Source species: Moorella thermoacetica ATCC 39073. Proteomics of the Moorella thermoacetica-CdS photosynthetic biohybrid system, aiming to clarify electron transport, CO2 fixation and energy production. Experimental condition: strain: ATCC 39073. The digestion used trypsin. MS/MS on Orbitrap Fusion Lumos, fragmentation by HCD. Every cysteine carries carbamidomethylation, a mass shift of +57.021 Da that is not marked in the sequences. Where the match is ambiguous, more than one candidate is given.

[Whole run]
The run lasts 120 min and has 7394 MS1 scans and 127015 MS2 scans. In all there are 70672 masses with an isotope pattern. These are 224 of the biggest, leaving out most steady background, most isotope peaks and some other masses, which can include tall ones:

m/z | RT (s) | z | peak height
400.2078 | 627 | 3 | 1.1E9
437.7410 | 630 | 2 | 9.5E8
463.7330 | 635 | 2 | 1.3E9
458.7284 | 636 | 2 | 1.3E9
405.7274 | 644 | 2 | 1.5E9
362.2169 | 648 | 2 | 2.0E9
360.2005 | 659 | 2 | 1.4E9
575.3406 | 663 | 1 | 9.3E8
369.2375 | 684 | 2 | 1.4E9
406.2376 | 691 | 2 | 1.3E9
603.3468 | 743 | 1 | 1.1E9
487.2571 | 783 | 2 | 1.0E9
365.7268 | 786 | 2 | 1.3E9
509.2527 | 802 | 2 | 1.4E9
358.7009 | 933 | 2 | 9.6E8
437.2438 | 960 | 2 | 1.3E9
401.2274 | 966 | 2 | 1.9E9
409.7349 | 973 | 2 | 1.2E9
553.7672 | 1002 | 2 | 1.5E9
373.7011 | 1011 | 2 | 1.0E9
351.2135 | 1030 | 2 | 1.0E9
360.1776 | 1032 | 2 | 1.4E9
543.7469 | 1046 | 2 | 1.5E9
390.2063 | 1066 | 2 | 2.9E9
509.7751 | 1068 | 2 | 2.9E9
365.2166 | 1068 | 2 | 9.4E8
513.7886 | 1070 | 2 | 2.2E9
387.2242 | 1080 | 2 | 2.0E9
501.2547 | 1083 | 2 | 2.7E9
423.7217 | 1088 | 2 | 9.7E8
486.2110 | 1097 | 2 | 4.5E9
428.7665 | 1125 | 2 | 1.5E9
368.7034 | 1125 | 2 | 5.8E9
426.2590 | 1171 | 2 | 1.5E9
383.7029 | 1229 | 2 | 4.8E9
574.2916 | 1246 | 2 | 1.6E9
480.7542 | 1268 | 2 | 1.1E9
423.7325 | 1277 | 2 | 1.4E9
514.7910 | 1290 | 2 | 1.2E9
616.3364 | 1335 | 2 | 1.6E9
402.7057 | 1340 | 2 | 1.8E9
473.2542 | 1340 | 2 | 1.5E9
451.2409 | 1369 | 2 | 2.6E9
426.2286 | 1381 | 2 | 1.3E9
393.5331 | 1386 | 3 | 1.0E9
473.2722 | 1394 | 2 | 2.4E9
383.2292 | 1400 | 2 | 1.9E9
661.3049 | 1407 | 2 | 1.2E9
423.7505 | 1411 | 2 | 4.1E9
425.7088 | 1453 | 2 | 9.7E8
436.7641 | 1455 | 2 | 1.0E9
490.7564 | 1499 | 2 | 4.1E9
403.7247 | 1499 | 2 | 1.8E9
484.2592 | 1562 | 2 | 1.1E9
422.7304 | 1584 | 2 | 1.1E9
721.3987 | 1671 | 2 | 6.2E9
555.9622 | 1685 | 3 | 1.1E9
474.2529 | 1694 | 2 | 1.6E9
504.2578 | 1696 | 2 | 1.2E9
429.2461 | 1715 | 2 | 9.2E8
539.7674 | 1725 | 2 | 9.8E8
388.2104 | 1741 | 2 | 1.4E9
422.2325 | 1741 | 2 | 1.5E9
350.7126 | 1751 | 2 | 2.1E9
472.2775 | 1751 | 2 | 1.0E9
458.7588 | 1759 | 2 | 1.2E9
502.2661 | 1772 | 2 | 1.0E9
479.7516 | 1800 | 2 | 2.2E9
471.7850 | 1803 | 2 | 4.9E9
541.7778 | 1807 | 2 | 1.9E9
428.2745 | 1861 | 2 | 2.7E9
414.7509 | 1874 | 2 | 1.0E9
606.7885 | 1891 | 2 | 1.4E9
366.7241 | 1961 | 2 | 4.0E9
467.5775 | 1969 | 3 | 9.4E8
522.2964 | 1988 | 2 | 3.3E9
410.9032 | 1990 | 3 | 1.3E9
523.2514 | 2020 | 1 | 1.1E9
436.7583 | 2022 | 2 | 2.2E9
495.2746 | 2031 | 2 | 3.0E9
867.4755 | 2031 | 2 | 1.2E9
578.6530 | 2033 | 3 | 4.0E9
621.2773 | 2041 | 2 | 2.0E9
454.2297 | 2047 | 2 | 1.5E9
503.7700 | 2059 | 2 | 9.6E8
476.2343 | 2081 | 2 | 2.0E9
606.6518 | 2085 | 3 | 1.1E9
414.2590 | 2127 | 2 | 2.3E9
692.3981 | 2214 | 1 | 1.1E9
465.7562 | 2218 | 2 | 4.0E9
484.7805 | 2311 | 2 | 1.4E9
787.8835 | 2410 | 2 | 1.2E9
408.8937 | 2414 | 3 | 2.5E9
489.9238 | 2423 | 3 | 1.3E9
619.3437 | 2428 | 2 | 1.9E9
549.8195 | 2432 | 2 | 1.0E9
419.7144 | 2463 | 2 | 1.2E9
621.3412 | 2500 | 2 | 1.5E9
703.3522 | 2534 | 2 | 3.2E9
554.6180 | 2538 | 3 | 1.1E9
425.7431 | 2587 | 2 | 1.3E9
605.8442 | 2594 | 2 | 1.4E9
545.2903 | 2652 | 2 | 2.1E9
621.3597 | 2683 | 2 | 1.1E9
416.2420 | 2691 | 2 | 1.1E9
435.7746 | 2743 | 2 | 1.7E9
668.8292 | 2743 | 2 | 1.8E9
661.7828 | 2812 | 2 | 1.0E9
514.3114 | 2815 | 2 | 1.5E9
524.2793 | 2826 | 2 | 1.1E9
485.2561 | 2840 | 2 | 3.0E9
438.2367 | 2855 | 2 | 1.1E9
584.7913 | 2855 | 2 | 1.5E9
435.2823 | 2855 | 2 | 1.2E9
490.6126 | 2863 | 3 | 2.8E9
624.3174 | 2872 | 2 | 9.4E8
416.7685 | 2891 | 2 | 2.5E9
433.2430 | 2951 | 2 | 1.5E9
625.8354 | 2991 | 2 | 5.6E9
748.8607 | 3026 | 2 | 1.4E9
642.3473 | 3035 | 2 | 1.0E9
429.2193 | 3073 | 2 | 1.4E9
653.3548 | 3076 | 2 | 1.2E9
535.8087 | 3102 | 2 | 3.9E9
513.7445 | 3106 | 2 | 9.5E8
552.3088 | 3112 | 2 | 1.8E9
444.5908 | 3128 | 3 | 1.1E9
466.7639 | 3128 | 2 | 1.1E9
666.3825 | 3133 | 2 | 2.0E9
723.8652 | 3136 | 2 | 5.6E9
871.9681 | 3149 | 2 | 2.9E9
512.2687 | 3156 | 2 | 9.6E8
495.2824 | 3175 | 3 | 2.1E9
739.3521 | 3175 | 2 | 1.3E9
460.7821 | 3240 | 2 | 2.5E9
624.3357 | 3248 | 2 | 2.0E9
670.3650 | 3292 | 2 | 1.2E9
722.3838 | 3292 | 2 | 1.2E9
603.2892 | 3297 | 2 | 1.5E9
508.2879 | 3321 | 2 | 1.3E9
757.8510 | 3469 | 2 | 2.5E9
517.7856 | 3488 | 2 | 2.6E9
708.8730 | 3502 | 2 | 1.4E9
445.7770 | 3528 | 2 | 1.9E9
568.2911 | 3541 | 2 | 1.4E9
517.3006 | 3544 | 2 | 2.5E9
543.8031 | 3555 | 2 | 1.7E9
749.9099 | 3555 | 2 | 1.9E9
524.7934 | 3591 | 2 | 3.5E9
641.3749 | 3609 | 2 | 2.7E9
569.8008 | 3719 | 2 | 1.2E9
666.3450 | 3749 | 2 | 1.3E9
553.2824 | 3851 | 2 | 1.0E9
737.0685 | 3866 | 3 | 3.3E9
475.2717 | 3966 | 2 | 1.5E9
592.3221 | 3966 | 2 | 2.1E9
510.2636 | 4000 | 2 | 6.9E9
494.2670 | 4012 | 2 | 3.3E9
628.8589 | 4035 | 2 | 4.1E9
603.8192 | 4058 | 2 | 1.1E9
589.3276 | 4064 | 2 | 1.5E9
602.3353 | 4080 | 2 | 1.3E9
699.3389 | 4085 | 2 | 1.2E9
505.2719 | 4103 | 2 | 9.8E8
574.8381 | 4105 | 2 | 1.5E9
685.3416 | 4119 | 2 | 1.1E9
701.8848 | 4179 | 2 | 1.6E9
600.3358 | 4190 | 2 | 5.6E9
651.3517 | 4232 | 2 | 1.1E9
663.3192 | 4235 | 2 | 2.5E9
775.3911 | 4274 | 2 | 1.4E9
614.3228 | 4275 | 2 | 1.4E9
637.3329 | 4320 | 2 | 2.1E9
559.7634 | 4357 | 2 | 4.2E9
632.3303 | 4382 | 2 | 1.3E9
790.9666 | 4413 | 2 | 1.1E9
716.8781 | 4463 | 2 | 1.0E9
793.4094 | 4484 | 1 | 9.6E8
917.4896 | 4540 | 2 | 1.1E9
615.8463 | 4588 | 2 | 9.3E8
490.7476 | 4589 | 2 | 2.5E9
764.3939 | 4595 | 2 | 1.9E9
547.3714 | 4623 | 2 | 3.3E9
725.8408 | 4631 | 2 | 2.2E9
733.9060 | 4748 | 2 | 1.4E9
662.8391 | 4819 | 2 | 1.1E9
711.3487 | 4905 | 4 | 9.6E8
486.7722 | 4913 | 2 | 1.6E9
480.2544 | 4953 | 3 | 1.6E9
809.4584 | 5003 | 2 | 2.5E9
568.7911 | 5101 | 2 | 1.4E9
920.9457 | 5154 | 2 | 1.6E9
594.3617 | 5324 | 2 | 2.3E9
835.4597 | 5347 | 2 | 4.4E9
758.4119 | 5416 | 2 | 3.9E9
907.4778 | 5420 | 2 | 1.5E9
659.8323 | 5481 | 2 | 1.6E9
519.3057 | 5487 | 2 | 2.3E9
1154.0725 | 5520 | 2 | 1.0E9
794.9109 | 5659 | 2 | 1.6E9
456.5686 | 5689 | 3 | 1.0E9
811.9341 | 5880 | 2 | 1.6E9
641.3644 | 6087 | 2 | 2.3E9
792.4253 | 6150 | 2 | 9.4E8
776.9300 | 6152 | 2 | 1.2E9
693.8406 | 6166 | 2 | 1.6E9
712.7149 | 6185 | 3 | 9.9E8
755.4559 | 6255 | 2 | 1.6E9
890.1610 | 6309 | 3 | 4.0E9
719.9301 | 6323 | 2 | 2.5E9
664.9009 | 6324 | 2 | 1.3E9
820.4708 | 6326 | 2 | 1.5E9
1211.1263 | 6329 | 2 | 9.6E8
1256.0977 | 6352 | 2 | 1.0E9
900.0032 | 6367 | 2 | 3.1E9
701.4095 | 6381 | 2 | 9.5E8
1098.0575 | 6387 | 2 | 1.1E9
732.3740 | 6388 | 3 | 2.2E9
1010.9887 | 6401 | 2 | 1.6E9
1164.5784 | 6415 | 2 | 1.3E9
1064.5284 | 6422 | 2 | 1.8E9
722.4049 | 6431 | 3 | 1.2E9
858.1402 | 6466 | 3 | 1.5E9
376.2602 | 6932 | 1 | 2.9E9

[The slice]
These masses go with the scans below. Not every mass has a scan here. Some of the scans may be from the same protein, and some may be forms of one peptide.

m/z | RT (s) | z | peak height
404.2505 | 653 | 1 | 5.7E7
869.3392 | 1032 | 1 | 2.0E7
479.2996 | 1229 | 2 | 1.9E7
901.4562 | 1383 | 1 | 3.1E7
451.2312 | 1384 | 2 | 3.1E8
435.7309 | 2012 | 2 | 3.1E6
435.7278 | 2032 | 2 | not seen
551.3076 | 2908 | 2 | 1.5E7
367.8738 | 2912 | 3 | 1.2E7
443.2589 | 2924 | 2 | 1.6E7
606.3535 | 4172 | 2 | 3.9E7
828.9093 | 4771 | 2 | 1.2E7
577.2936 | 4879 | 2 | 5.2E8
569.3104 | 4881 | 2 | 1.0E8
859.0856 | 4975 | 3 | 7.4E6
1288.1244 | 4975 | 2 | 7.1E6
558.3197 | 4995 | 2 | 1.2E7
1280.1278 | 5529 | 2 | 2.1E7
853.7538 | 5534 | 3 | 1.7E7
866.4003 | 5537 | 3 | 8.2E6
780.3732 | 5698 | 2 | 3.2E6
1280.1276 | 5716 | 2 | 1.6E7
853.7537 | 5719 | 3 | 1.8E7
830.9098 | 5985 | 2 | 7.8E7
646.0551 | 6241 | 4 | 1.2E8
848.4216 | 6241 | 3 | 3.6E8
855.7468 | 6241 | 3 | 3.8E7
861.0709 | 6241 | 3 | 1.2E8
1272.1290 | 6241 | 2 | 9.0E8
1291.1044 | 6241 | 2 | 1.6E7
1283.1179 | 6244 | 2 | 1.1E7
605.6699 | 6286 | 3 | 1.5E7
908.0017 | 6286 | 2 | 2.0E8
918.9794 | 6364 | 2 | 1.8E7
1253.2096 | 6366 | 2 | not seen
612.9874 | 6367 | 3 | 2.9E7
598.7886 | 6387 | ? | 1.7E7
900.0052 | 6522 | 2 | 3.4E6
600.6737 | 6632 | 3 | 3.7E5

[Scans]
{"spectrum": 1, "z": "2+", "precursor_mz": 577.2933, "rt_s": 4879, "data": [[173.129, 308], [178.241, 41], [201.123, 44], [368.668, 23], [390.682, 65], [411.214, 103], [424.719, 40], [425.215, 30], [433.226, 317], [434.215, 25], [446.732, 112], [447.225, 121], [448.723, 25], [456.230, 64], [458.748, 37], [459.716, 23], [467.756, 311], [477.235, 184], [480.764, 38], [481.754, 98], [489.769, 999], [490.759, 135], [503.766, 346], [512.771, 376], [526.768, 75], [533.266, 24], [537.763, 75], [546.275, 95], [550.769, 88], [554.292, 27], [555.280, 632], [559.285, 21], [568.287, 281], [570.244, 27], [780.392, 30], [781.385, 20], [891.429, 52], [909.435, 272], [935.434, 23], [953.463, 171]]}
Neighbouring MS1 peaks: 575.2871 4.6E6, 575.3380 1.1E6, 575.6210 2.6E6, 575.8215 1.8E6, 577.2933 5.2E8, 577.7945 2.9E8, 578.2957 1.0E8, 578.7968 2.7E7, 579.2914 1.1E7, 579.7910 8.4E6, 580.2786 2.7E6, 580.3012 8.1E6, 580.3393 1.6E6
Sequences that fit:
- TVGAGVVTGIIE and a calcium ion in place of two protons (+37.947 Da), position not fixed by the fragments: 0.40
Source protein: Elongation factor Tu (tuf, Q2RFP5), if the peptide is right
Fragment annotation:
y5: 570.244
y10: 953.463
b2: 201.123
y10-18: 935.434
a2: 173.129
parent-18^2: 568.287

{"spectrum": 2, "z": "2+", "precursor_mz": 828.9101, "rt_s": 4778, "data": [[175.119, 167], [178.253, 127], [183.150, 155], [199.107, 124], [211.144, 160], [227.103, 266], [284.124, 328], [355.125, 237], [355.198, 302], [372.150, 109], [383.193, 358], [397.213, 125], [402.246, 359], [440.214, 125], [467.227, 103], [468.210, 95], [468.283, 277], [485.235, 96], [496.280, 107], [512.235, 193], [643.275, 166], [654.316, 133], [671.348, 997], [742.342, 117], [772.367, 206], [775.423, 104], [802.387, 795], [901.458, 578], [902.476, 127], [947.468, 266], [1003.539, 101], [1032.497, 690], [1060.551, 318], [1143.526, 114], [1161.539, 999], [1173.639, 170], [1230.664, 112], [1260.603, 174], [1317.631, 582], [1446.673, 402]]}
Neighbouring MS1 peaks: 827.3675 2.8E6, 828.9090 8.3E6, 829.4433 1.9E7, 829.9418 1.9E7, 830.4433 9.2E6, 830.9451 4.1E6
Sequences that fit:
- LPEGVEMVMPGDNIR: 0.99
Source protein: Elongation factor Tu (tuf, Q2RFP5)
Fragment annotation:
y1: 175.119
y3: 402.246
y6: 671.348
y7: 802.387
y8: 901.458
y9: 1032.497
y10: 1161.539
y11: 1260.603
y12: 1317.631
y13: 1446.673
y14^2: 772.367
b2: 211.144
b4: 397.213
b5: 496.280
y6-17: 654.316
y10-18: 1143.526
a2: 183.150
a5: 468.283
PE-28 internal: 199.107
PE internal: 227.103
PEG internal: 284.124
PEGV internal: 383.193
PEGVE internal: 512.235
PEGVEM internal: 643.275

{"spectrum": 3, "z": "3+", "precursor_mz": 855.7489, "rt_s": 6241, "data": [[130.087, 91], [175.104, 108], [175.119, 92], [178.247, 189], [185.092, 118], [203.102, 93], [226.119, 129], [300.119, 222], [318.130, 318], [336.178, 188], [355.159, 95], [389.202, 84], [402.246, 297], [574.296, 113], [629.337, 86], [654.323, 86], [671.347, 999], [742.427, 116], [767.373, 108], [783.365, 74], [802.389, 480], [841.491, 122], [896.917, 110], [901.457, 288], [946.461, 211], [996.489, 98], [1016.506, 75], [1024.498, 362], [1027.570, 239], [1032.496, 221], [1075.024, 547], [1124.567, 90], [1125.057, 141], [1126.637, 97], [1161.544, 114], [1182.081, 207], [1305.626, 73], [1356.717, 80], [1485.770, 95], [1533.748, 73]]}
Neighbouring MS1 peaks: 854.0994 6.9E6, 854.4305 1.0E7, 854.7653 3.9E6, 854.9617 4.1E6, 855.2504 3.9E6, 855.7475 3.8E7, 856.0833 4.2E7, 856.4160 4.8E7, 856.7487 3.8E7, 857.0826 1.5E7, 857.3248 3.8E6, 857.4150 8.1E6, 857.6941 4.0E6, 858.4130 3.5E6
Against scan 2, this peptide measures about 908.42 Da heavier. Recurring here: scan 2's y1, y3, y6, y7, y8, y9 and y10. Moved by the same mass: that scan's b4 to 1305.626 (b13 here).
Sequences that fit:
- TTDVTGVVNLPEGVEMVMPGDNIR with a sodium ion in place of a proton (+21.982 Da) (unlocalised): 0.90
Source protein: Elongation factor Tu (tuf, Q2RFP5)
Fragment annotation:
y1: 175.119
y3: 402.246
y5: 574.296
y6: 671.347
y6^2: 336.178
y7: 802.389
y8: 901.457
y9: 1032.496
y10: 1161.544
y14^2: 783.365
y16^2: 896.917
y17^2: 946.461
y19^2: 1024.498
y20^2: 1075.024
y21^2: 1124.567
y22^2: 1182.081
b2: 203.102
b3: 318.130
b13: 1305.626
b15: 1533.748
y6-17: 654.323
b2-18: 185.092
b3-18: 300.119

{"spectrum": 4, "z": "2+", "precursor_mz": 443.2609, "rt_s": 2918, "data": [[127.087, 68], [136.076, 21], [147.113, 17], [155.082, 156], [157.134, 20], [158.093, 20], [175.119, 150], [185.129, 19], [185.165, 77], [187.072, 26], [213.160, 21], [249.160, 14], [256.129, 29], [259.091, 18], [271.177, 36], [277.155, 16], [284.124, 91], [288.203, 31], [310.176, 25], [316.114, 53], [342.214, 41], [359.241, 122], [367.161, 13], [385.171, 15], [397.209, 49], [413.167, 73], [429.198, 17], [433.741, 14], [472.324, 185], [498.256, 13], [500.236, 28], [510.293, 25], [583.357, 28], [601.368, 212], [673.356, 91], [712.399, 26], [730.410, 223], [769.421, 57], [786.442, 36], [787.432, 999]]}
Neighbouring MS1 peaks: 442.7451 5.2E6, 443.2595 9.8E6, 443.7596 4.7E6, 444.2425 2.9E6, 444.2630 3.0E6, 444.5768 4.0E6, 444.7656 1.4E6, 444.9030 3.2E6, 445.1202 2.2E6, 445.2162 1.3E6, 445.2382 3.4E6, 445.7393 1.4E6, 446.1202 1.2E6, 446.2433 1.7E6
Sequences that fit:
- VLYLSYK: 0.90
Source protein: Protein translocase subunit secB (Moth_0672, Q2RKP2)
Fragment annotation:
y1: 147.113
y2: 310.176
y3: 397.209
y4: 510.293
y5: 673.356
y6: 786.442
b2: 213.160
y6-17: 769.421
a2: 185.165
immonium Y: 136.076

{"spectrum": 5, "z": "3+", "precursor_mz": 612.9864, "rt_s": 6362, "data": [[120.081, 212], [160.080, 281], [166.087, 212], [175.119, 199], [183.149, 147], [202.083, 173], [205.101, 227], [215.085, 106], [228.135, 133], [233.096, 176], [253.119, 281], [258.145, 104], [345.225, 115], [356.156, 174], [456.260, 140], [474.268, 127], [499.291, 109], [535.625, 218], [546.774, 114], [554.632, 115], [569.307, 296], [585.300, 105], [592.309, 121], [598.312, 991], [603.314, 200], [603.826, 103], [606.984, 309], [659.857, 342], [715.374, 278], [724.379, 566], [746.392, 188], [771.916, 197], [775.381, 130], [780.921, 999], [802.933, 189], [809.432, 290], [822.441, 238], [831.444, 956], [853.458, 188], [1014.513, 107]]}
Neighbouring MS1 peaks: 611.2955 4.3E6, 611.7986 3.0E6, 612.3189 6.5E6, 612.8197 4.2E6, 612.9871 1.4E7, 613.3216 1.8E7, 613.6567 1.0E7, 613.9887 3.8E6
Sequences that fit:
- MTIELITPIAIEEGLR, carrying a calcium ion in place of two protons (+37.947 Da) at an undetermined site: 0.90
Source protein: Elongation factor Tu (tuf, Q2RFP5)
Fragment annotation:
y1: 175.119
y3: 345.225
y4: 474.268
y5: 603.314
y9^2: 499.291
y13^2: 746.392
y14^2: 802.933
y14^3: 535.625
y15^2: 853.458
y15^3: 569.307
b2: 233.096
y4-18: 456.260
y5-18: 585.300
b2-18: 215.085
a2: 205.101
parent-18^3: 606.984

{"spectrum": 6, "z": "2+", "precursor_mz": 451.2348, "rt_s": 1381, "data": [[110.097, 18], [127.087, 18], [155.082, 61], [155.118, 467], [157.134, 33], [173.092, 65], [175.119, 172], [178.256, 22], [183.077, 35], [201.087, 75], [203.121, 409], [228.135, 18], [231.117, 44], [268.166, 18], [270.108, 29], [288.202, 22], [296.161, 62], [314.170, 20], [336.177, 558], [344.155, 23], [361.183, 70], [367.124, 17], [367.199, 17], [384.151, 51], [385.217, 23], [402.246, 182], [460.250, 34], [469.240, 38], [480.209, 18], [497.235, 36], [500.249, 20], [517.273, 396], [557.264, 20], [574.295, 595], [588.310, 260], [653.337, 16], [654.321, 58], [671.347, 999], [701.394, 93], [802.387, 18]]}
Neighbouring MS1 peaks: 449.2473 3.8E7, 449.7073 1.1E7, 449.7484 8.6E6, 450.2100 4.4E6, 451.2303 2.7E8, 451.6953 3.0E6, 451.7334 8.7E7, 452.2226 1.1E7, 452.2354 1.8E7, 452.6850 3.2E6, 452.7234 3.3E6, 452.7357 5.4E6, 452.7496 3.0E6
Compared with scan 2, the neutral mass is about 755.35 Da lighter. Shared peaks include that scan's y1, y3, y6 and y7.
Sequences that fit:
- VMPGDNIR: 0.90
Source protein: Elongation factor Tu (tuf, Q2RFP5)
Fragment annotation:
y1: 175.119
y2: 288.202
y3: 402.246
y4: 517.273
y5: 574.295
y6: 671.347
y6^2: 336.177
y7: 802.387
b2: 231.117
y3-17: 385.217
y4-17: 500.249
y5-17: 557.264
y6-18: 653.337
y6-17: 654.321
a2: 203.121
PG-28 internal: 127.087
PG internal: 155.082
NI internal: 228.135
PGD internal: 270.108
PGDN internal: 384.151
PGDNI internal: 497.235

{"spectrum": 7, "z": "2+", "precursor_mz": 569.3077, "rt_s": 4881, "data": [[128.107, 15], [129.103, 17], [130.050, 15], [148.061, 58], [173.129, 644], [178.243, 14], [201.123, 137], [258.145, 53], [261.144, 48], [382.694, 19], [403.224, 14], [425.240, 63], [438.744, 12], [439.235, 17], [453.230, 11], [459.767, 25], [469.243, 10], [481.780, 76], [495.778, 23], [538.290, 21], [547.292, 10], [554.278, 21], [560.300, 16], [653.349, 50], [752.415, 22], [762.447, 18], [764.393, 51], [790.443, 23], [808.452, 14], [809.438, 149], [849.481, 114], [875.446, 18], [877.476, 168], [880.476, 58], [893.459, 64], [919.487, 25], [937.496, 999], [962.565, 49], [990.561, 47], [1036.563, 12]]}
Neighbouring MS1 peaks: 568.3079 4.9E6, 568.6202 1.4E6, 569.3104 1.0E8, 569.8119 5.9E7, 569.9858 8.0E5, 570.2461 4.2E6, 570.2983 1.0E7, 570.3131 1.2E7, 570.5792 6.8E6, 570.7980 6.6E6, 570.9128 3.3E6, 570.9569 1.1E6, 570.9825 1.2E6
Sequences that fit: no reliable match

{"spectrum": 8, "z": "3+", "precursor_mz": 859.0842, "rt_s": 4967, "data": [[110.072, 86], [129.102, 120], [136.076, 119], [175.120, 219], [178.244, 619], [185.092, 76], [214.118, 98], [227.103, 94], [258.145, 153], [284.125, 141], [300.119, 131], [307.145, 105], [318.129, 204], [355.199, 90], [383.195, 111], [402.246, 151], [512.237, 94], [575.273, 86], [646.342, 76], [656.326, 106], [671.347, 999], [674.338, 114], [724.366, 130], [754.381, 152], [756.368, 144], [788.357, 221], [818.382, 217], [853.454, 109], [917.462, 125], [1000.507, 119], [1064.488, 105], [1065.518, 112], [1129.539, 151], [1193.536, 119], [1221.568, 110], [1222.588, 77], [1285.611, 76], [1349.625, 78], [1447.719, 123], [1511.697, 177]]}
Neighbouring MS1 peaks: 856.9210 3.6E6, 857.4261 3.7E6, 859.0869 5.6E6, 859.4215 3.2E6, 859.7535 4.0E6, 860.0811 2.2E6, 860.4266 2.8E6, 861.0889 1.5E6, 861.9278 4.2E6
Against scan 3, this peptide measures about 10.01 Da heavier. Recurring here: that scan's b3, y1, y3 and y6. Moved by the same mass, divided by the ion's charge: scan 3's y14^2 to 788.357.
Sequences that fit:
- TTDVTGVVNLPEGVEM(ox)VM(ox)PGDNIR: 0.99
Source protein: Elongation factor Tu (tuf, Q2RFP5)
Fragment annotation:
y1: 175.120
y3: 402.246
y6: 671.347
y7: 818.382
y8: 917.462
y9: 1064.488
y10: 1193.536
y12: 1349.625
y14^2: 788.357
y21^2: 1129.539
b3: 318.129
b6: 575.273
b7: 674.338
y7-64: 754.381
y8-64: 853.454
b2-18: 185.092
b3-18: 300.119
b7-18: 656.326
a7: 646.342
VN internal: 214.118
PE internal: 227.103
VTG internal: 258.145
PEG internal: 284.125
PEGV internal: 383.195
PEGVE internal: 512.237

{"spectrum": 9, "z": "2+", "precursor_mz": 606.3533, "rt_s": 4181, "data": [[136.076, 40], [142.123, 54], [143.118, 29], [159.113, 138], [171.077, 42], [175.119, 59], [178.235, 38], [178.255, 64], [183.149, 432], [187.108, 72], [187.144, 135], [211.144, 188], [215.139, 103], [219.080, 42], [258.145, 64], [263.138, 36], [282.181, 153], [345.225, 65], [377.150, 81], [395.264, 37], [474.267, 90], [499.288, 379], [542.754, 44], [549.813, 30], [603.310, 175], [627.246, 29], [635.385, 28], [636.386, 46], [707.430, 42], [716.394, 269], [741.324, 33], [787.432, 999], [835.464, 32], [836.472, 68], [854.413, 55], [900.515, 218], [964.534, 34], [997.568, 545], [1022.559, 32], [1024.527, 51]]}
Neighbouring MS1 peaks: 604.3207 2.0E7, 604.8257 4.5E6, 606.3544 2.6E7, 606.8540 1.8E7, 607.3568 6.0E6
Compared with scan 5, this peptide measures about 625.25 Da lighter. Shared peaks include that scan's y1, y3, y4, y5 and y9^2.
Sequences that fit:
- ITPIAIEEGLR: 0.99
Source protein: Elongation factor Tu (tuf, Q2RFP5)
Fragment annotation:
y1: 175.119
y3: 345.225
y4: 474.267
y5: 603.310
y6: 716.394
y7: 787.432
y8: 900.515
y9: 997.568
y9^2: 499.288
y10^2: 549.813
b2: 215.139
a2: 187.144
PI-28 internal: 183.149
PI internal: 211.144
PIA internal: 282.181
PIAI internal: 395.264

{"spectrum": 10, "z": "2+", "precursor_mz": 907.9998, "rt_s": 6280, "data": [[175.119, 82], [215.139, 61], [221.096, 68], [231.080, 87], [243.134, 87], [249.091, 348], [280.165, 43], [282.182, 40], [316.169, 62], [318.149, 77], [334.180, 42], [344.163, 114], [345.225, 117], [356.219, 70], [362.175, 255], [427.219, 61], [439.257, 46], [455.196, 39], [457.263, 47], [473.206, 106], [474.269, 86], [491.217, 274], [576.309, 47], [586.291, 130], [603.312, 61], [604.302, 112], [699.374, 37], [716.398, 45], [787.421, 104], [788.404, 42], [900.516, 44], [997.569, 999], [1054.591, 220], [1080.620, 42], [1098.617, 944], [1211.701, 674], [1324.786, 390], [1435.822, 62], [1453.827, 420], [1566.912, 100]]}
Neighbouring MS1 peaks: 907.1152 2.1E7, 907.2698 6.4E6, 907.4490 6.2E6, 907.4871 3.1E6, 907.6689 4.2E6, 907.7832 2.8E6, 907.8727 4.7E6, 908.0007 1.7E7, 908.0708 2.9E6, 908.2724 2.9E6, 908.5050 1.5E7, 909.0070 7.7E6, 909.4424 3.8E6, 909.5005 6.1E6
Compared with scan 5, this peptide measures about 21.95 Da lighter. The peaks in common include scan 5's y1, y3, y4 and y5.
Sequences that fit:
- M(ox)TIELITPIAIEEGLR: 0.99
Source protein: Elongation factor Tu (tuf, Q2RFP5)
Fragment annotation:
y1: 175.119
y3: 345.225
y4: 474.269
y5: 603.312
y6: 716.398
y8: 900.516
y9: 997.569
y10: 1098.617
y11: 1211.701
y12: 1324.786
y13: 1453.827
y14: 1566.912
b2: 249.091
b3: 362.175
b4: 491.217
b5: 604.302
y13-18: 1435.822
b2-18: 231.080
b3-18: 344.163
b4-64: 427.219
b4-18: 473.206
b5-18: 586.291
b6-18: 699.374
a2: 221.096
a3: 334.180
a5: 576.309
TI internal: 215.139
IE internal: 243.134
PIA internal: 282.182
IEL internal: 356.219
TIEL internal: 457.263

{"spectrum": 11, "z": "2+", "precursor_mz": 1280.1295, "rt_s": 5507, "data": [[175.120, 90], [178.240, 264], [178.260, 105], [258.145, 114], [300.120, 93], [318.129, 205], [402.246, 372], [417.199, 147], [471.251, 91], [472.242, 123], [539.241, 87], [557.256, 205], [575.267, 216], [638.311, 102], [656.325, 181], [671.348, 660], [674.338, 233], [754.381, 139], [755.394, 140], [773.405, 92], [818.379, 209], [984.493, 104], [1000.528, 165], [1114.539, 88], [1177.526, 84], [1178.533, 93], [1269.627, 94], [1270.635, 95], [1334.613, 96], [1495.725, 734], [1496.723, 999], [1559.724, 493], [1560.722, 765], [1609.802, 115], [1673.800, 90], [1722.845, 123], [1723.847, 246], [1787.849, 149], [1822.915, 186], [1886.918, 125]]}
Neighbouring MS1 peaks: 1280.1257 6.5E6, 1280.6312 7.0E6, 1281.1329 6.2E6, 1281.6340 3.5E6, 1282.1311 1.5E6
Against scan 8, the neutral mass is about 15.99 Da lighter. Recurring here: scan 8's b3, b6, b7, y1, y3, y6 and y7. Moved by the same mass: scan 8's y10 to 1177.526.
Sequences that fit:
- TTDVTGVVNLPEGVEMVM(ox)PGDNIR: 0.85
Source protein: Elongation factor Tu (tuf, Q2RFP5)
Fragment annotation:
y1: 175.120
y3: 402.246
y6: 671.348
y7: 818.379
y10: 1177.526
y14: 1559.724
b3: 318.129
b4: 417.199
b6: 575.267
b7: 674.338
b8: 773.405
b10: 1000.528
y7-64: 754.381
y12-64: 1269.627
y14-64: 1495.725
y16-64: 1722.845
y18-17^2: 984.493
b3-18: 300.120
b6-18: 557.256
b7-18: 656.325
b8-18: 755.394
b17-18: 1723.847
VTG internal: 258.145
y10 M+1: 1178.533
y12-64 M+1: 1270.635
y14-64 M+1: 1496.723
y14 M+1: 1560.722

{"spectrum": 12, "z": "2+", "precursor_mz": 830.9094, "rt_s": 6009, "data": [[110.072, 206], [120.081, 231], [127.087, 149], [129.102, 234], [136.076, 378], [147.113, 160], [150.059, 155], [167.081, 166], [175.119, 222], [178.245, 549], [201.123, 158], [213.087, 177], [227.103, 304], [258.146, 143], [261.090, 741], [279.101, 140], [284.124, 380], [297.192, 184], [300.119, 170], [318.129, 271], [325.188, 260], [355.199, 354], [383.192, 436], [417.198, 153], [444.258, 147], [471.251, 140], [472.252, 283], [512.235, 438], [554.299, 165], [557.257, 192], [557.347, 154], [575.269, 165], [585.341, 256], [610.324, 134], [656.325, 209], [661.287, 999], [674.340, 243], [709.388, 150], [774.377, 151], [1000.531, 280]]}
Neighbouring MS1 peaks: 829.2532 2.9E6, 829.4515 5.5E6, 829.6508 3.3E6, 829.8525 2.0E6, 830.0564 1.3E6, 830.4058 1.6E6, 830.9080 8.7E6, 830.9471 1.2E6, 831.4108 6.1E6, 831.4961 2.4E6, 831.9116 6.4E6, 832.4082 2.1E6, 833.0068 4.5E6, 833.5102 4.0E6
Compared with scan 11, the neutral mass is about 898.44 Da lighter. Shared peaks include scan 11's b3, b4, b6, b7 and b10. Moved by the same mass: scan 11's y14 to 661.287 (y6 here).
Sequences that fit:
- TTDVTGVVNLPEGVEM: 0.99
Source protein: Elongation factor Tu (tuf, Q2RFP5)
Fragment annotation:
y1: 150.059
y2: 279.101
y6: 661.287
y7: 774.377
b3: 318.129
b4: 417.198
b6: 575.269
b7: 674.340
b10: 1000.531
y2-18: 261.090
b3-18: 300.119
b6-18: 557.257
b7-18: 656.325
VTG internal: 258.146
PEG internal: 284.124
NLP internal: 325.188
PEGV internal: 383.192
PEGVE internal: 512.235

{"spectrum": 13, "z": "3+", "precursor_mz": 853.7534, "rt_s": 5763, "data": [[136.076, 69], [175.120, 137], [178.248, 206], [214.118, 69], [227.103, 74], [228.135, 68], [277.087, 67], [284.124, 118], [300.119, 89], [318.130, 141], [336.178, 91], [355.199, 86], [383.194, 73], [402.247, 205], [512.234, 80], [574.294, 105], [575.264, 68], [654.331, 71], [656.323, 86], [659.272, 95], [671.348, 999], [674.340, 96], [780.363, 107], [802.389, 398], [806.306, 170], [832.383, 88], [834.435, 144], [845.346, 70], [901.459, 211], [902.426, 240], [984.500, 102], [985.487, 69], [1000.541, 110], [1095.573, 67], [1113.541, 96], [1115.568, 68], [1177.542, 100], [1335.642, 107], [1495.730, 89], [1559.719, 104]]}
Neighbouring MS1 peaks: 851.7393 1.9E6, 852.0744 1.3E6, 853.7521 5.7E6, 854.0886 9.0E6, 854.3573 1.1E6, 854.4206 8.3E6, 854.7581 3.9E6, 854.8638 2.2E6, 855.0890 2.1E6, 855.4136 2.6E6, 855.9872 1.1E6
Same neutral mass as scan 11, in a different charge state, but 4 min later. A modification may sit on another residue here, which would move the fragments between the two sites. Shared peaks include that scan's b6, b7, b10, y1, y3, y6, y10 and y14.
Sequences that fit:
- TTDVTGVVNLPEGVEM(ox)VMPGDNIR: 0.90
Source protein: Elongation factor Tu (tuf, Q2RFP5)
Fragment annotation:
y1: 175.120
y3: 402.247
y5: 574.294
y6: 671.348
y6^2: 336.178
y7: 802.389
y8: 901.459
y10: 1177.542
y14: 1559.719
y14^2: 780.363
b3: 318.130
b6: 575.264
b7: 674.340
b10: 1000.541
y9-64: 984.500
y10-64: 1113.541
y14-64: 1495.730
b3-18: 300.119
b7-18: 656.323
VN internal: 214.118
PE internal: 227.103
NL internal: 228.135
EM(ox) internal: 277.087
PEG internal: 284.124
PEGV internal: 383.194
PEGVE internal: 512.234
PEGVEM(ox) internal: 659.272

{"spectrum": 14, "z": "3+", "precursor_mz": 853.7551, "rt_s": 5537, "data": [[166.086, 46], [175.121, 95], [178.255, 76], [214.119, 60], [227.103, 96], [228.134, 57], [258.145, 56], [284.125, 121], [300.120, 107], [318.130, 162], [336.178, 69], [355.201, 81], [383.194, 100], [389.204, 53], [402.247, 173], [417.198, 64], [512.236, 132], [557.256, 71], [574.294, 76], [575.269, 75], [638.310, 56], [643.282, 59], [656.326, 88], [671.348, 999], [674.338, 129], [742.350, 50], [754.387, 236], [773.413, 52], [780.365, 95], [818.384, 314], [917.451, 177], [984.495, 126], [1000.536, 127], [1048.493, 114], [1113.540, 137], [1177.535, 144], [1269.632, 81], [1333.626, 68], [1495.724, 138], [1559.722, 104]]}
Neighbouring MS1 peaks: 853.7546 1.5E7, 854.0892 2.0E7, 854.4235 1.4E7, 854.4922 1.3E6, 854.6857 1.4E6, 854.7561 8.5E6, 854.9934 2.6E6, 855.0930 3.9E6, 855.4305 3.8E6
Same neutral mass as scan 11, in a different charge state and at about the same time. Shared peaks include that scan's b8, b10, y1, y3, y6, y7, y10 and y14.
Sequences that fit:
- TTDVTGVVNLPEGVEMVM(ox)PGDNIR: 0.99
Source protein: Elongation factor Tu (tuf, Q2RFP5)
Fragment annotation:
y1: 175.121
y3: 402.247
y5: 574.294
y6: 671.348
y6^2: 336.178
y7: 818.384
y8: 917.451
y9: 1048.493
y10: 1177.535
y12: 1333.626
y14: 1559.722
y14^2: 780.365
b3: 318.130
b4: 417.198
b6: 575.269
b7: 674.338
b8: 773.413
b10: 1000.536
y7-64: 754.387
y10-64: 1113.540
y12-64: 1269.632
y14-64: 1495.724
y18-17^2: 984.495
b3-18: 300.120
b6-18: 557.256
b7-18: 656.326
a4: 389.204
VN internal: 214.119
PE internal: 227.103
NL internal: 228.134
VTG internal: 258.145
PEG internal: 284.125
PEGV internal: 383.194
PEGVE internal: 512.236

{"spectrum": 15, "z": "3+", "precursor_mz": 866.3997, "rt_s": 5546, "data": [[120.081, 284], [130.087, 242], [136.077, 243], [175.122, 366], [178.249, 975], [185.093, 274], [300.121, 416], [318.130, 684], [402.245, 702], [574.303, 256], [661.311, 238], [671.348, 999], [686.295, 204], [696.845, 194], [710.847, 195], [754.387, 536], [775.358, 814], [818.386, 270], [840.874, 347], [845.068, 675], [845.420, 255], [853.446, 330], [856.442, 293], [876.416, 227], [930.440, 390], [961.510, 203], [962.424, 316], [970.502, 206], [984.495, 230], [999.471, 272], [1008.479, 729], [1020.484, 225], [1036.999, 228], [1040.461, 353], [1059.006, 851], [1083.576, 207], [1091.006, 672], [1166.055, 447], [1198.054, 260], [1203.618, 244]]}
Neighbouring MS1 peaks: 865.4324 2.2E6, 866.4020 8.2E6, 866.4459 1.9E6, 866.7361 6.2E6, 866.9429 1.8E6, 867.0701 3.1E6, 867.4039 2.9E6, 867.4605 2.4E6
Sequences that fit:
- TTDVTGVVNLPEGVEMVM(ox)PGDNIR, carrying a calcium ion in place of two protons (+37.947 Da) at an undetermined site: 0.40
Source protein: Elongation factor Tu (tuf, Q2RFP5), if the peptide is right
Fragment annotation:
y1: 175.122
y3: 402.245
y5: 574.303
y6: 671.348
y7: 818.386
y17^2: 962.424
y19^2: 1040.461
y20^2: 1091.006
y22^2: 1198.054
b3: 318.130
y7-64: 754.387
y9-64: 984.495
y17-64^2: 930.440
y19-64^2: 1008.479
y20-64^2: 1059.006
y22-64^2: 1166.055
b2-18: 185.093
b3-18: 300.121
parent-64^3: 845.068

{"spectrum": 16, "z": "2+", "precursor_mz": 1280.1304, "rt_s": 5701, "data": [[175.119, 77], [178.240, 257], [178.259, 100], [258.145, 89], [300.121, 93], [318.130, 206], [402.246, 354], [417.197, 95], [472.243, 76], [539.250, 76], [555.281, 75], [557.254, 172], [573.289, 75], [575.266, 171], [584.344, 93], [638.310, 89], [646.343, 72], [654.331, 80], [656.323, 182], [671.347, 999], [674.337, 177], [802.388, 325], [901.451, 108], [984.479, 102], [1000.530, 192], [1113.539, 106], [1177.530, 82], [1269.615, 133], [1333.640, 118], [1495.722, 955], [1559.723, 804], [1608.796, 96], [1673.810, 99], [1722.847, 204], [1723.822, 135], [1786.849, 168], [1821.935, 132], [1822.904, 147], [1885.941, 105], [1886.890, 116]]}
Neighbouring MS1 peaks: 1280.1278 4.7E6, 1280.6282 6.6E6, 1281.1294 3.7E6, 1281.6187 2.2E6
Same precursor as scan 11, but 3 min later. A modification may sit on another residue here, which would move the fragments between the two sites. Shared peaks include scan 11's b6, b7, b10, y1, y3, y6, y10 and y14.
Sequences that fit:
- TTDVTGVVNLPEGVEM(ox)VMPGDNIR: 0.99
Source protein: Elongation factor Tu (tuf, Q2RFP5)
Fragment annotation:
y1: 175.119
y3: 402.246
y6: 671.347
y7: 802.388
y8: 901.451
y10: 1177.530
y14: 1559.723
y16: 1786.849
b3: 318.130
b4: 417.197
b6: 575.266
b7: 674.337
b10: 1000.530
y10-64: 1113.539
y14-64: 1495.722
y15-64: 1608.796
y16-64: 1722.847
y18-17^2: 984.479
b3-18: 300.121
b6-18: 557.254
b7-18: 656.323
a7: 646.343
VTG internal: 258.145

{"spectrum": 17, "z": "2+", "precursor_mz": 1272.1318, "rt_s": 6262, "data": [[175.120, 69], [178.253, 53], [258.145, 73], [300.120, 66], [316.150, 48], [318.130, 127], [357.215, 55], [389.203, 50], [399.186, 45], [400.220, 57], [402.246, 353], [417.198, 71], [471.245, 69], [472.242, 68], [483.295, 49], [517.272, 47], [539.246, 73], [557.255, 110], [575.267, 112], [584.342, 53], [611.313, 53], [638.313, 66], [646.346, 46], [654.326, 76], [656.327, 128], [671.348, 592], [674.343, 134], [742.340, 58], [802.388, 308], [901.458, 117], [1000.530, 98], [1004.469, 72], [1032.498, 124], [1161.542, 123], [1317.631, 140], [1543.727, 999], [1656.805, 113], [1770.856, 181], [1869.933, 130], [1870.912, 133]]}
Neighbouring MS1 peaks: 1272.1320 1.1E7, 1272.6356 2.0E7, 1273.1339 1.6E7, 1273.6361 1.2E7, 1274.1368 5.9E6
Relative to scan 13, this peptide measures about 15.99 Da lighter. The peaks in common include scan 13's b6, b7, b10, y1, y3, y6, y7 and y8. Moved by the same mass: that scan's y10 to 1161.542, y14 to 1543.727.
Sequences that fit:
- TTDVTGVVNLPEGVEMVMPGDNIR: 0.99
Source protein: Elongation factor Tu (tuf, Q2RFP5)
Fragment annotation:
y1: 175.120
y3: 402.246
y4: 517.272
y6: 671.348
y7: 802.388
y8: 901.458
y9: 1032.498
y10: 1161.542
y12: 1317.631
y14: 1543.727
y15: 1656.805
y16: 1770.856
y17: 1869.933
b3: 318.130
b4: 417.198
b6: 575.267
b7: 674.343
b10: 1000.530
y6-17: 654.326
b3-18: 300.120
b4-18: 399.186
b6-18: 557.255
b7-18: 656.327
a4: 389.203
a7: 646.346
VTG internal: 258.145
TDV internal: 316.150
VTGV internal: 357.215

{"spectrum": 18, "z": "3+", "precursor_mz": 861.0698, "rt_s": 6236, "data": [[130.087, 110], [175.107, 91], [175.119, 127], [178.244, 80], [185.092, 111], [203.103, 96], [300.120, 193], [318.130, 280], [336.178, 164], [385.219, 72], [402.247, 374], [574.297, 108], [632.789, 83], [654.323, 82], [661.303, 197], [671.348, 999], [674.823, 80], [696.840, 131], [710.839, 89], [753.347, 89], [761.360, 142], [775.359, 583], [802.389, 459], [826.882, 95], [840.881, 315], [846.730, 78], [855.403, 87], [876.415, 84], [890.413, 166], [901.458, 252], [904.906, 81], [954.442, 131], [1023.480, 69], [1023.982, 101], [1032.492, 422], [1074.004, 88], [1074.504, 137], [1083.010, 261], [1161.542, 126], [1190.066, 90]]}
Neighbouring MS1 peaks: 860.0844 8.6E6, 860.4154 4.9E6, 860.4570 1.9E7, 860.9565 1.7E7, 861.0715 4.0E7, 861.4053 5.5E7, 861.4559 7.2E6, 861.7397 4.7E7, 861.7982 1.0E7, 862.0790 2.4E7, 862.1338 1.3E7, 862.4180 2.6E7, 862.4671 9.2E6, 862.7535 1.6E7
Compared with scan 17, this peptide measures about 37.94 Da heavier. The peaks in common include scan 17's b3, y1, y3, y6, y7, y8, y9 and y10.
Sequences that fit:
- TTDVTGVVNLPEGVEMVMPGDNIR with a calcium ion in place of two protons (+37.947 Da) (unlocalised): 0.90
Source protein: Elongation factor Tu (tuf, Q2RFP5)
Fragment annotation:
y1: 175.119
y3: 402.247
y5: 574.297
y6: 671.348
y6^2: 336.178
y7: 802.389
y8: 901.458
y9: 1032.492
y10: 1161.542
y16^2: 904.906
y17^2: 954.442
y20^2: 1083.010
y22^2: 1190.066
b2: 203.103
b3: 318.130
y3-17: 385.219
y6-17: 654.323
y19-18^2: 1023.480
y20-18^2: 1074.004
y20-17^2: 1074.504
b2-18: 185.092
b3-18: 300.120
a2: 175.107
parent-17^3: 855.403
y19-18^2 M+1: 1023.982

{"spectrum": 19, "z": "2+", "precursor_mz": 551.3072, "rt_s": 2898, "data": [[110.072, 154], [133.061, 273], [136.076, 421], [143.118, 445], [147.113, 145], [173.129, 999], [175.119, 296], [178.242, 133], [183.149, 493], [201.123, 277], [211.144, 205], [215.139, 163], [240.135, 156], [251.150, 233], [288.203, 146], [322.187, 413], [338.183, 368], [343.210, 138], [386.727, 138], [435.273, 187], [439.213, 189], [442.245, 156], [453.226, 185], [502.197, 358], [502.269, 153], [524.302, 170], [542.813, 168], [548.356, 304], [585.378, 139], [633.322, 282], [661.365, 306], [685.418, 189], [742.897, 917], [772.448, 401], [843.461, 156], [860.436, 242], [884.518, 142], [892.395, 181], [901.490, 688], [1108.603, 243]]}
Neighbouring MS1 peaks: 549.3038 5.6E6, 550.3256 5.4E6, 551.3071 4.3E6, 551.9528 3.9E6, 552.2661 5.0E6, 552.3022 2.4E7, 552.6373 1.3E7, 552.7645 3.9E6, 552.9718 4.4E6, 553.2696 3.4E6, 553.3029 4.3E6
Sequences that fit:
- SIESHLIFR: 0.99
Source protein: Protein translocase subunit secB (Moth_0672, Q2RKP2)
Fragment annotation:
y1: 175.119
y2: 322.187
y3: 435.273
y4: 548.356
y5: 685.418
y5^2: 343.210
y6: 772.448
y6^2: 386.727
y7: 901.490
b2: 201.123
y7-18^2: 442.245
a2: 173.129
SHL internal: 338.183
immonium H: 110.072

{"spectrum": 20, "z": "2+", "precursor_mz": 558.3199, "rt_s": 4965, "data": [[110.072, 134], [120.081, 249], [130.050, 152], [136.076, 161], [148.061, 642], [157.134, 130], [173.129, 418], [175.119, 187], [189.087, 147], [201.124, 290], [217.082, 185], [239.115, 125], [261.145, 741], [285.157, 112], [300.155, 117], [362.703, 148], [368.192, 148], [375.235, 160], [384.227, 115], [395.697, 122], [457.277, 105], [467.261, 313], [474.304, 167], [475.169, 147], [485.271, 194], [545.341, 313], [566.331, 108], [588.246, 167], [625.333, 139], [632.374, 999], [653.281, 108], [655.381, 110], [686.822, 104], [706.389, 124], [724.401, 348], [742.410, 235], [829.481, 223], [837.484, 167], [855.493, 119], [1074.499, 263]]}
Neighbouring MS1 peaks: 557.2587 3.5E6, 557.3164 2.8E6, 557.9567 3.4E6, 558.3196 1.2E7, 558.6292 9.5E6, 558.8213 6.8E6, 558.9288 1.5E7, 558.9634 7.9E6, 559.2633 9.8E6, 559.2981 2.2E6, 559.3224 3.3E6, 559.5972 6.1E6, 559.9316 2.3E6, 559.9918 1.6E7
Sequences that fit:
- TVGAGVVTGIIE: 0.90
Source protein: Elongation factor Tu (tuf, Q2RFP5)
Fragment annotation:
y1: 148.061
y2: 261.145
b2: 201.124
b6: 485.271
b9: 742.410
b10: 855.493
y1-18: 130.050
b5-18: 368.192
b6-18: 467.261
b7-18: 566.331
b9-18: 724.401
b10-18: 837.484
a2: 173.129
a6: 457.277
VGAG internal: 285.157

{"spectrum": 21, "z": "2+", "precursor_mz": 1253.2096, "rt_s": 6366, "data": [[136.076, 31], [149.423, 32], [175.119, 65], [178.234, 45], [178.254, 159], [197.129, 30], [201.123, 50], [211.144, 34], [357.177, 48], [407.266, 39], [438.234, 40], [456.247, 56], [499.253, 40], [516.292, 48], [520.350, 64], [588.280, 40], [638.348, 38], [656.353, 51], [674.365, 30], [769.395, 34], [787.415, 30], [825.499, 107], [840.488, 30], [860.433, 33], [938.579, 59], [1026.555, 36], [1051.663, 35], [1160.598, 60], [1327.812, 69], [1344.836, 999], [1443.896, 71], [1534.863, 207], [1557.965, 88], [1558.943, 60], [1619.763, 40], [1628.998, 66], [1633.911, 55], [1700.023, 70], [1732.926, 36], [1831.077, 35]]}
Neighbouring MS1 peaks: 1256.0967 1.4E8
Sequences that fit:
- TVVSSVTMAANVPPVILPLVNINR as its M+1 isotope: 0.90
Source protein: Protein translocase subunit secB (Moth_0672, Q2RKP2)
Fragment annotation:
y1: 175.119
y4: 516.292
y7: 825.499
y8: 938.579
y9: 1051.663
y12: 1344.836
y13: 1443.896
y14: 1557.965
y15: 1628.998
y16: 1700.023
y17: 1831.077
b2: 201.123
b7: 674.365
b12: 1160.598
y4-17: 499.253
y12-17: 1327.812
b5-18: 456.247
b7-18: 656.353
b8-18: 787.415
VP internal: 197.129
LP internal: 211.144
PPVI internal: 407.266
PPVIL internal: 520.350

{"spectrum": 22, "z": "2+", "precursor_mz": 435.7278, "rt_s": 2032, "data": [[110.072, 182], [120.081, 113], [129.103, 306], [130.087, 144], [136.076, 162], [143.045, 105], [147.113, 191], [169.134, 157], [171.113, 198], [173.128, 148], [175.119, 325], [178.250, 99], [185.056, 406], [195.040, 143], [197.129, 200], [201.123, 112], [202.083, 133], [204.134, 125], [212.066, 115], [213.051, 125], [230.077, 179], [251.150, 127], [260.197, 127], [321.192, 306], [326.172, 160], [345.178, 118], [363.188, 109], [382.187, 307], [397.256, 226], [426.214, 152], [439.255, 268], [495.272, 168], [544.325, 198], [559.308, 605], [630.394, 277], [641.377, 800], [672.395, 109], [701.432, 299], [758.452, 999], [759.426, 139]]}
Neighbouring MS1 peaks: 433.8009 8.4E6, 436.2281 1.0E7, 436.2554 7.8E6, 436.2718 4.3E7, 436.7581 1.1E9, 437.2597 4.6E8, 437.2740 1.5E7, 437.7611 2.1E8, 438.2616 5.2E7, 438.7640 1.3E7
Sequences that fit:
- DNPFHLK: 0.99
Source protein: Protein translocase subunit secB (Moth_0672, Q2RKP2)
Fragment annotation:
y1: 147.113
y2: 260.197
y3: 397.256
y4: 544.325
y5: 641.377
y5^2: 321.192
b2: 230.077
y1-18: 129.103
y1-17: 130.087
b2-18: 212.066
b2-17: 213.051
a2: 202.083
PFH internal: 382.187
PFHL internal: 495.272
immonium H: 110.072
immonium F: 120.081

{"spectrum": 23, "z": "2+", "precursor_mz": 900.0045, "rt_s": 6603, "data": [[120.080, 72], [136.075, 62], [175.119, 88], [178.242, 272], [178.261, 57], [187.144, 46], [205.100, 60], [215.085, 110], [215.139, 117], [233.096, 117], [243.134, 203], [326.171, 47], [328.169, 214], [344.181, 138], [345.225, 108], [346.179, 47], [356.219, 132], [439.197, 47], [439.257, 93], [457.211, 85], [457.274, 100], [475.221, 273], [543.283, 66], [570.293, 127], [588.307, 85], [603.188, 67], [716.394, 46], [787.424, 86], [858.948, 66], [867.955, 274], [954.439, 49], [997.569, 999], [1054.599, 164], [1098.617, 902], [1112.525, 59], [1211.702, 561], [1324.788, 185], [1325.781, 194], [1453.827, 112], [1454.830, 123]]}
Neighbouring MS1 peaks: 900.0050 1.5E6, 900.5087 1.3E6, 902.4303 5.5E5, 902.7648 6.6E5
Compared with scan 10, the neutral mass is about 15.99 Da lighter. Shared peaks include scan 10's y1, y3, y6, y9, y10, y11, y12 and y13. Moved by the same mass: that scan's b2 to 233.096, b3 to 346.179, b4 to 475.221, b5 to 588.307.
Sequences that fit:
- MTIELITPIAIEEGLR: 0.99
Source protein: Elongation factor Tu (tuf, Q2RFP5)
Fragment annotation:
y1: 175.119
y3: 345.225
y6: 716.394
y7: 787.424
y9: 997.569
y10: 1098.617
y11: 1211.702
y12: 1324.788
y13: 1453.827
b2: 233.096
b3: 346.179
b4: 475.221
b5: 588.307
b2-18: 215.085
b3-18: 328.169
b4-18: 457.211
b5-18: 570.293
a2: 205.100
TI-28 internal: 187.144
TI internal: 215.139
IE internal: 243.134
TIE-18 internal: 326.171
TIE internal: 344.181
IEL internal: 356.219
y12 M+1: 1325.781
y13 M+1: 1454.830

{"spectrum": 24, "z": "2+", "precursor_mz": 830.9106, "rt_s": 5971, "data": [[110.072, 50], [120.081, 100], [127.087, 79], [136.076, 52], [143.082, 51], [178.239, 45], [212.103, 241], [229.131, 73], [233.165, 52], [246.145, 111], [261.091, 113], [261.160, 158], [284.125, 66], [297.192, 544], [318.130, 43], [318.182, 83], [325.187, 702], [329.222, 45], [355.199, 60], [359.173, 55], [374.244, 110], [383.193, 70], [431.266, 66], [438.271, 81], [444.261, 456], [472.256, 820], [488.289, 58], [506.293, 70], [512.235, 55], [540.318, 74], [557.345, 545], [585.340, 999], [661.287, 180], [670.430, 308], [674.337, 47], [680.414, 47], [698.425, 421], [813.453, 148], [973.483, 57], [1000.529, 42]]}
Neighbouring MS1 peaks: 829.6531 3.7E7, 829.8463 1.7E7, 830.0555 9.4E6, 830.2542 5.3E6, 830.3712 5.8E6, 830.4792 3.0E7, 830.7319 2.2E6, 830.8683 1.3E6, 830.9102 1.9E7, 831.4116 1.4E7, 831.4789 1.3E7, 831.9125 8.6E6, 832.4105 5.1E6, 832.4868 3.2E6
The same precursor as scan 12. Recurring here: scan 12's b3, b7, b10 and y6.
Sequences that fit:
- TTDVTGVVNLPEGVEM: 0.60
Source protein: Elongation factor Tu (tuf, Q2RFP5), if the peptide is right
Fragment annotation:
y6: 661.287
b3: 318.130
b7: 674.337
b10: 1000.529
y2-18: 261.091

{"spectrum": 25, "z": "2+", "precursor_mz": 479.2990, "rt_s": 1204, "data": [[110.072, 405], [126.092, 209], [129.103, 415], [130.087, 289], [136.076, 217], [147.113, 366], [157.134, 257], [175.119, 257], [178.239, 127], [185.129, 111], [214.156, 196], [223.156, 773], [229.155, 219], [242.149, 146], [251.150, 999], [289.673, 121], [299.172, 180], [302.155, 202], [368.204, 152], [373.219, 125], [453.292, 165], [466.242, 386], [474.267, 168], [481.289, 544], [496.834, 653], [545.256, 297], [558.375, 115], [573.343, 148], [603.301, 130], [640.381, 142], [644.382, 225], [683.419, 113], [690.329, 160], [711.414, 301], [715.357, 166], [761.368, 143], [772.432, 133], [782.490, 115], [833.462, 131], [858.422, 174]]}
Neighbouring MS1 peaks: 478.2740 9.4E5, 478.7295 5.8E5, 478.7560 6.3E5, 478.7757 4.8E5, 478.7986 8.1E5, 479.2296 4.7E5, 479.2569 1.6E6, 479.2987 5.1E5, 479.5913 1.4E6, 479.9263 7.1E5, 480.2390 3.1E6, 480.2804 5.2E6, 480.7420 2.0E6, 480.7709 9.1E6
Sequences that fit:
- ALKAWLAGK: 0.50
- RLELQAVK as its M+1 isotope: 0.20
The fragments do not clearly separate these candidates.
Source protein: Phospholipase C (MOTE_23920, A0A1J5NHX9, Neomoorella thermoacetica), if the peptide is right
Fragment annotation (top candidate):
y1: 147.113
b2: 185.129
b6: 683.419
y1-18: 129.103
y1-17: 130.087
a2: 157.134
Probably co-isolated: RPNLPPASHGSFR/3 at m/z 479.26, with y1 175.119, b3 368.204, y4 466.242, b4 481.289, y5 603.301, y6 690.329, y7 761.368, b8 833.462, y8 858.422

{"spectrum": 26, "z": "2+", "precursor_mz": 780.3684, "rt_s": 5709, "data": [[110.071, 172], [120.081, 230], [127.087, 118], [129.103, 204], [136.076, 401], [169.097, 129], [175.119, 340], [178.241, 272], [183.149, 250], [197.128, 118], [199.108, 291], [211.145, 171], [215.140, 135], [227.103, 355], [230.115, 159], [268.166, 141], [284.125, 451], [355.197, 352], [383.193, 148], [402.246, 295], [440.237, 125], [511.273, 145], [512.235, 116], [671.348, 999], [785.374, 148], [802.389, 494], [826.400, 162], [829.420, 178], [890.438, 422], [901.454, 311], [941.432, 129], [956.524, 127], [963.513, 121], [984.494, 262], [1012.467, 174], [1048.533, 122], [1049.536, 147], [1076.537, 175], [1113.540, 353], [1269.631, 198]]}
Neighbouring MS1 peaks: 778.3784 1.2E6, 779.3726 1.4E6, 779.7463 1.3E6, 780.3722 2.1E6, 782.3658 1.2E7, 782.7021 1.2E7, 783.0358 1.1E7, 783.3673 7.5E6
Against scan 13, the neutral mass is about 999.52 Da lighter. The peaks in common include scan 13's y1, y3, y6, y7 and y8.
Sequences that fit:
- PEGVEM(ox)VMPGDNIR: 0.99
Source protein: Elongation factor Tu (tuf, Q2RFP5)
Fragment annotation:
y1: 175.119
y3: 402.246
y6: 671.348
y7: 802.389
y8: 901.454
b2: 227.103
b3: 284.125
b4: 383.193
b5: 512.235
y9-64: 984.494
y10-64: 1113.540
y12-64: 1269.631
a2: 199.108
a4: 355.197

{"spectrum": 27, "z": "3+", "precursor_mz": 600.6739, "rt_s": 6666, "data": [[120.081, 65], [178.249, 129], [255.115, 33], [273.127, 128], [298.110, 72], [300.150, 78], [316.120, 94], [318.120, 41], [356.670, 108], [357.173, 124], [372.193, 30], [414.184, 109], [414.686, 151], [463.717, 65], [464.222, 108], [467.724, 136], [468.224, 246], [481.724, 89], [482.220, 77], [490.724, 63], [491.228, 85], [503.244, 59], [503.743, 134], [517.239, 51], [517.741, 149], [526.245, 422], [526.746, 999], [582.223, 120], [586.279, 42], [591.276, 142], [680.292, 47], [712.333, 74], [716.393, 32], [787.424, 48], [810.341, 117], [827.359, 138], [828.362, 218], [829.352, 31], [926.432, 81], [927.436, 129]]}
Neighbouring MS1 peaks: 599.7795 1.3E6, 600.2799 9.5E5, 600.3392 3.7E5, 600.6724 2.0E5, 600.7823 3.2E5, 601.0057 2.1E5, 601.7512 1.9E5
Sequences that fit:
- MTIELITPIAIEEGLR as its M+1 isotope: 0.60
- MVNVALEVQTKGQRAR: 0.05
The fragments do not clearly separate these candidates.
Source protein: Elongation factor Tu (tuf, Q2RFP5), if the peptide is right
Fragment annotation (top candidate):
y6: 716.393
y7: 787.424
y5-17: 586.279

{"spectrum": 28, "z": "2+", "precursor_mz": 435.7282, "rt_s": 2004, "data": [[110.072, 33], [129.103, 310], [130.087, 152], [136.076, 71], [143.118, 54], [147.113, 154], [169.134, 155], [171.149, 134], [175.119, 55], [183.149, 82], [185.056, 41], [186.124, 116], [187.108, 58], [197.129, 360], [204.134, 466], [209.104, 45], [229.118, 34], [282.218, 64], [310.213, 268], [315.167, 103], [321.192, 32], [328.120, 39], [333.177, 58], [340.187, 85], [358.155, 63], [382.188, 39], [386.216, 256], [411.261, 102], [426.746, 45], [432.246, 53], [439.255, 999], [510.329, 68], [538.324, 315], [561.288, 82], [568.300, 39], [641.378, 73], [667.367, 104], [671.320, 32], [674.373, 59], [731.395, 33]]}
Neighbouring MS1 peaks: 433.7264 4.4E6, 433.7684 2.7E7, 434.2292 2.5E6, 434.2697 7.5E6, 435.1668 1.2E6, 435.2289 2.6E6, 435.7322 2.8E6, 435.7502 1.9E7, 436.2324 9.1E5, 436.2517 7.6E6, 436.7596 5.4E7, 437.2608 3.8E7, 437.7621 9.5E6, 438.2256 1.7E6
The same precursor as scan 22 and at about the same time. The peaks in common include scan 22's y1, y5 and y5^2.
Sequences that fit:
- DNPFHLK: 0.85
Source protein: Protein translocase subunit secB (Moth_0672, Q2RKP2)
Fragment annotation:
y1: 147.113
y5: 641.378
y5^2: 321.192
y1-18: 129.103
y1-17: 130.087
immonium H: 110.072
Probably co-isolated: LPVEIDGK/2 at m/z 435.75, with y2 204.134, b3 310.213, y4 432.246, b4 439.255, y5 561.288, b6 667.367

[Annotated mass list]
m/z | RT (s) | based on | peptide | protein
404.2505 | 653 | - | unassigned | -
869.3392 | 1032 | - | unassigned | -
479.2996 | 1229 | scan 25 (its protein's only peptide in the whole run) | ALKAWLAGK (only a guess) | Phospholipase C (A0A1J5NHX9), if the peptide is right (rests on one peptide)
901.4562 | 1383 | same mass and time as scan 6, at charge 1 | VMPGDNIR | tuf
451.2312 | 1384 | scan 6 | VMPGDNIR | tuf
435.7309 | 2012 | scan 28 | DNPFHLK | Protein translocase subunit secB (Q2RKP2)
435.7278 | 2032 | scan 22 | DNPFHLK | Protein translocase subunit secB (Q2RKP2)
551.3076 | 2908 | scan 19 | SIESHLIFR | Protein translocase subunit secB (Q2RKP2)
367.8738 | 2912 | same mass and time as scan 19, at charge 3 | SIESHLIFR | Protein translocase subunit secB (Q2RKP2)
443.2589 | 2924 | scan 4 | VLYLSYK | Protein translocase subunit secB (Q2RKP2)
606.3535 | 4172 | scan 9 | ITPIAIEEGLR | tuf
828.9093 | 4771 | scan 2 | LPEGVEMVMPGDNIR | tuf
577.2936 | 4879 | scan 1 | TVGAGVVTGIIE with a calcium ion in place of two protons (+37.947 Da); the site is not settled (only a guess) | tuf, if the peptide is right
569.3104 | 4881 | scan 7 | unassigned | -
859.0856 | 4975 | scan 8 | TTDVTGVVNLPEGVEM(ox)VM(ox)PGDNIR | tuf
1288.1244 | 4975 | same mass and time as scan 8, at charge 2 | TTDVTGVVNLPEGVEM(ox)VM(ox)PGDNIR | tuf
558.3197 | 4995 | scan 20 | TVGAGVVTGIIE | tuf
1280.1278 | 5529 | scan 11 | TTDVTGVVNLPEGVEMVM(ox)PGDNIR | tuf
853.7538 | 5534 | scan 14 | TTDVTGVVNLPEGVEMVM(ox)PGDNIR | tuf
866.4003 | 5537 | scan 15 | TTDVTGVVNLPEGVEMVM(ox)PGDNIR, carrying a calcium ion in place of two protons (+37.947 Da) at an undetermined site (only a guess) | tuf, if the peptide is right
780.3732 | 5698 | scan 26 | PEGVEM(ox)VMPGDNIR | tuf
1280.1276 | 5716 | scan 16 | TTDVTGVVNLPEGVEM(ox)VMPGDNIR | tuf
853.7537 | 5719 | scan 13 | TTDVTGVVNLPEGVEM(ox)VMPGDNIR | tuf
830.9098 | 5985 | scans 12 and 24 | TTDVTGVVNLPEGVEM | tuf
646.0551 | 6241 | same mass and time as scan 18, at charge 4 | TTDVTGVVNLPEGVEMVMPGDNIR, carrying a calcium ion in place of two protons (+37.947 Da) at an undetermined site | tuf
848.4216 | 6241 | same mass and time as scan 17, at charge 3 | TTDVTGVVNLPEGVEMVMPGDNIR | tuf
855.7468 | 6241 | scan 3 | TTDVTGVVNLPEGVEMVMPGDNIR, carrying a sodium ion in place of a proton (+21.982 Da) at an undetermined site | tuf
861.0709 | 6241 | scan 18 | TTDVTGVVNLPEGVEMVMPGDNIR with a calcium ion in place of two protons (+37.947 Da); the site is not settled | tuf
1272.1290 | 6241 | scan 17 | TTDVTGVVNLPEGVEMVMPGDNIR | tuf
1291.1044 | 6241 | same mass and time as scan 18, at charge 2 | TTDVTGVVNLPEGVEMVMPGDNIR, carrying a calcium ion in place of two protons (+37.947 Da) at an undetermined site | tuf
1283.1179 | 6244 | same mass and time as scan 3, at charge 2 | TTDVTGVVNLPEGVEMVMPGDNIR with a sodium ion in place of a proton (+21.982 Da) (unlocalised) | tuf
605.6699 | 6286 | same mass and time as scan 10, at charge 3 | M(ox)TIELITPIAIEEGLR | tuf
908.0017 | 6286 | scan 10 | M(ox)TIELITPIAIEEGLR | tuf
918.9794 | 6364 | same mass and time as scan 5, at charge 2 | MTIELITPIAIEEGLR and a calcium ion in place of two protons (+37.947 Da), position not fixed by the fragments | tuf
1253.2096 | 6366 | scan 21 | TVVSSVTMAANVPPVILPLVNINR as its M+1 isotope | Protein translocase subunit secB (Q2RKP2)
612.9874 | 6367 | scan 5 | MTIELITPIAIEEGLR + a calcium ion in place of two protons (+37.947 Da) (site open) | tuf
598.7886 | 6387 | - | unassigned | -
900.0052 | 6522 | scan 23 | MTIELITPIAIEEGLR | tuf
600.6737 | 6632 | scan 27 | MTIELITPIAIEEGLR as its M+1 isotope (uncertain) | tuf, if the peptide is right

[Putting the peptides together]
- Scans 2, 3, 5, 6, 8, 9, 10, 11, 12, 13, 14, 16, 17, 18, 20, 23 and 26: 8 peptides of Elongation factor Tu (tuf, Q2RFP5). These scans cover residues 341-380 and 389-400 of its 400 residues. Scans 1, 15, 24 and 27 may belong here too.
- Scans 4, 19, 21, 22 and 28: 4 peptides of Protein translocase subunit secB (Moth_0672, Q2RKP2). These scans cover residues 5-13, 17-23, 71-77 and 113-136 of its 143 residues.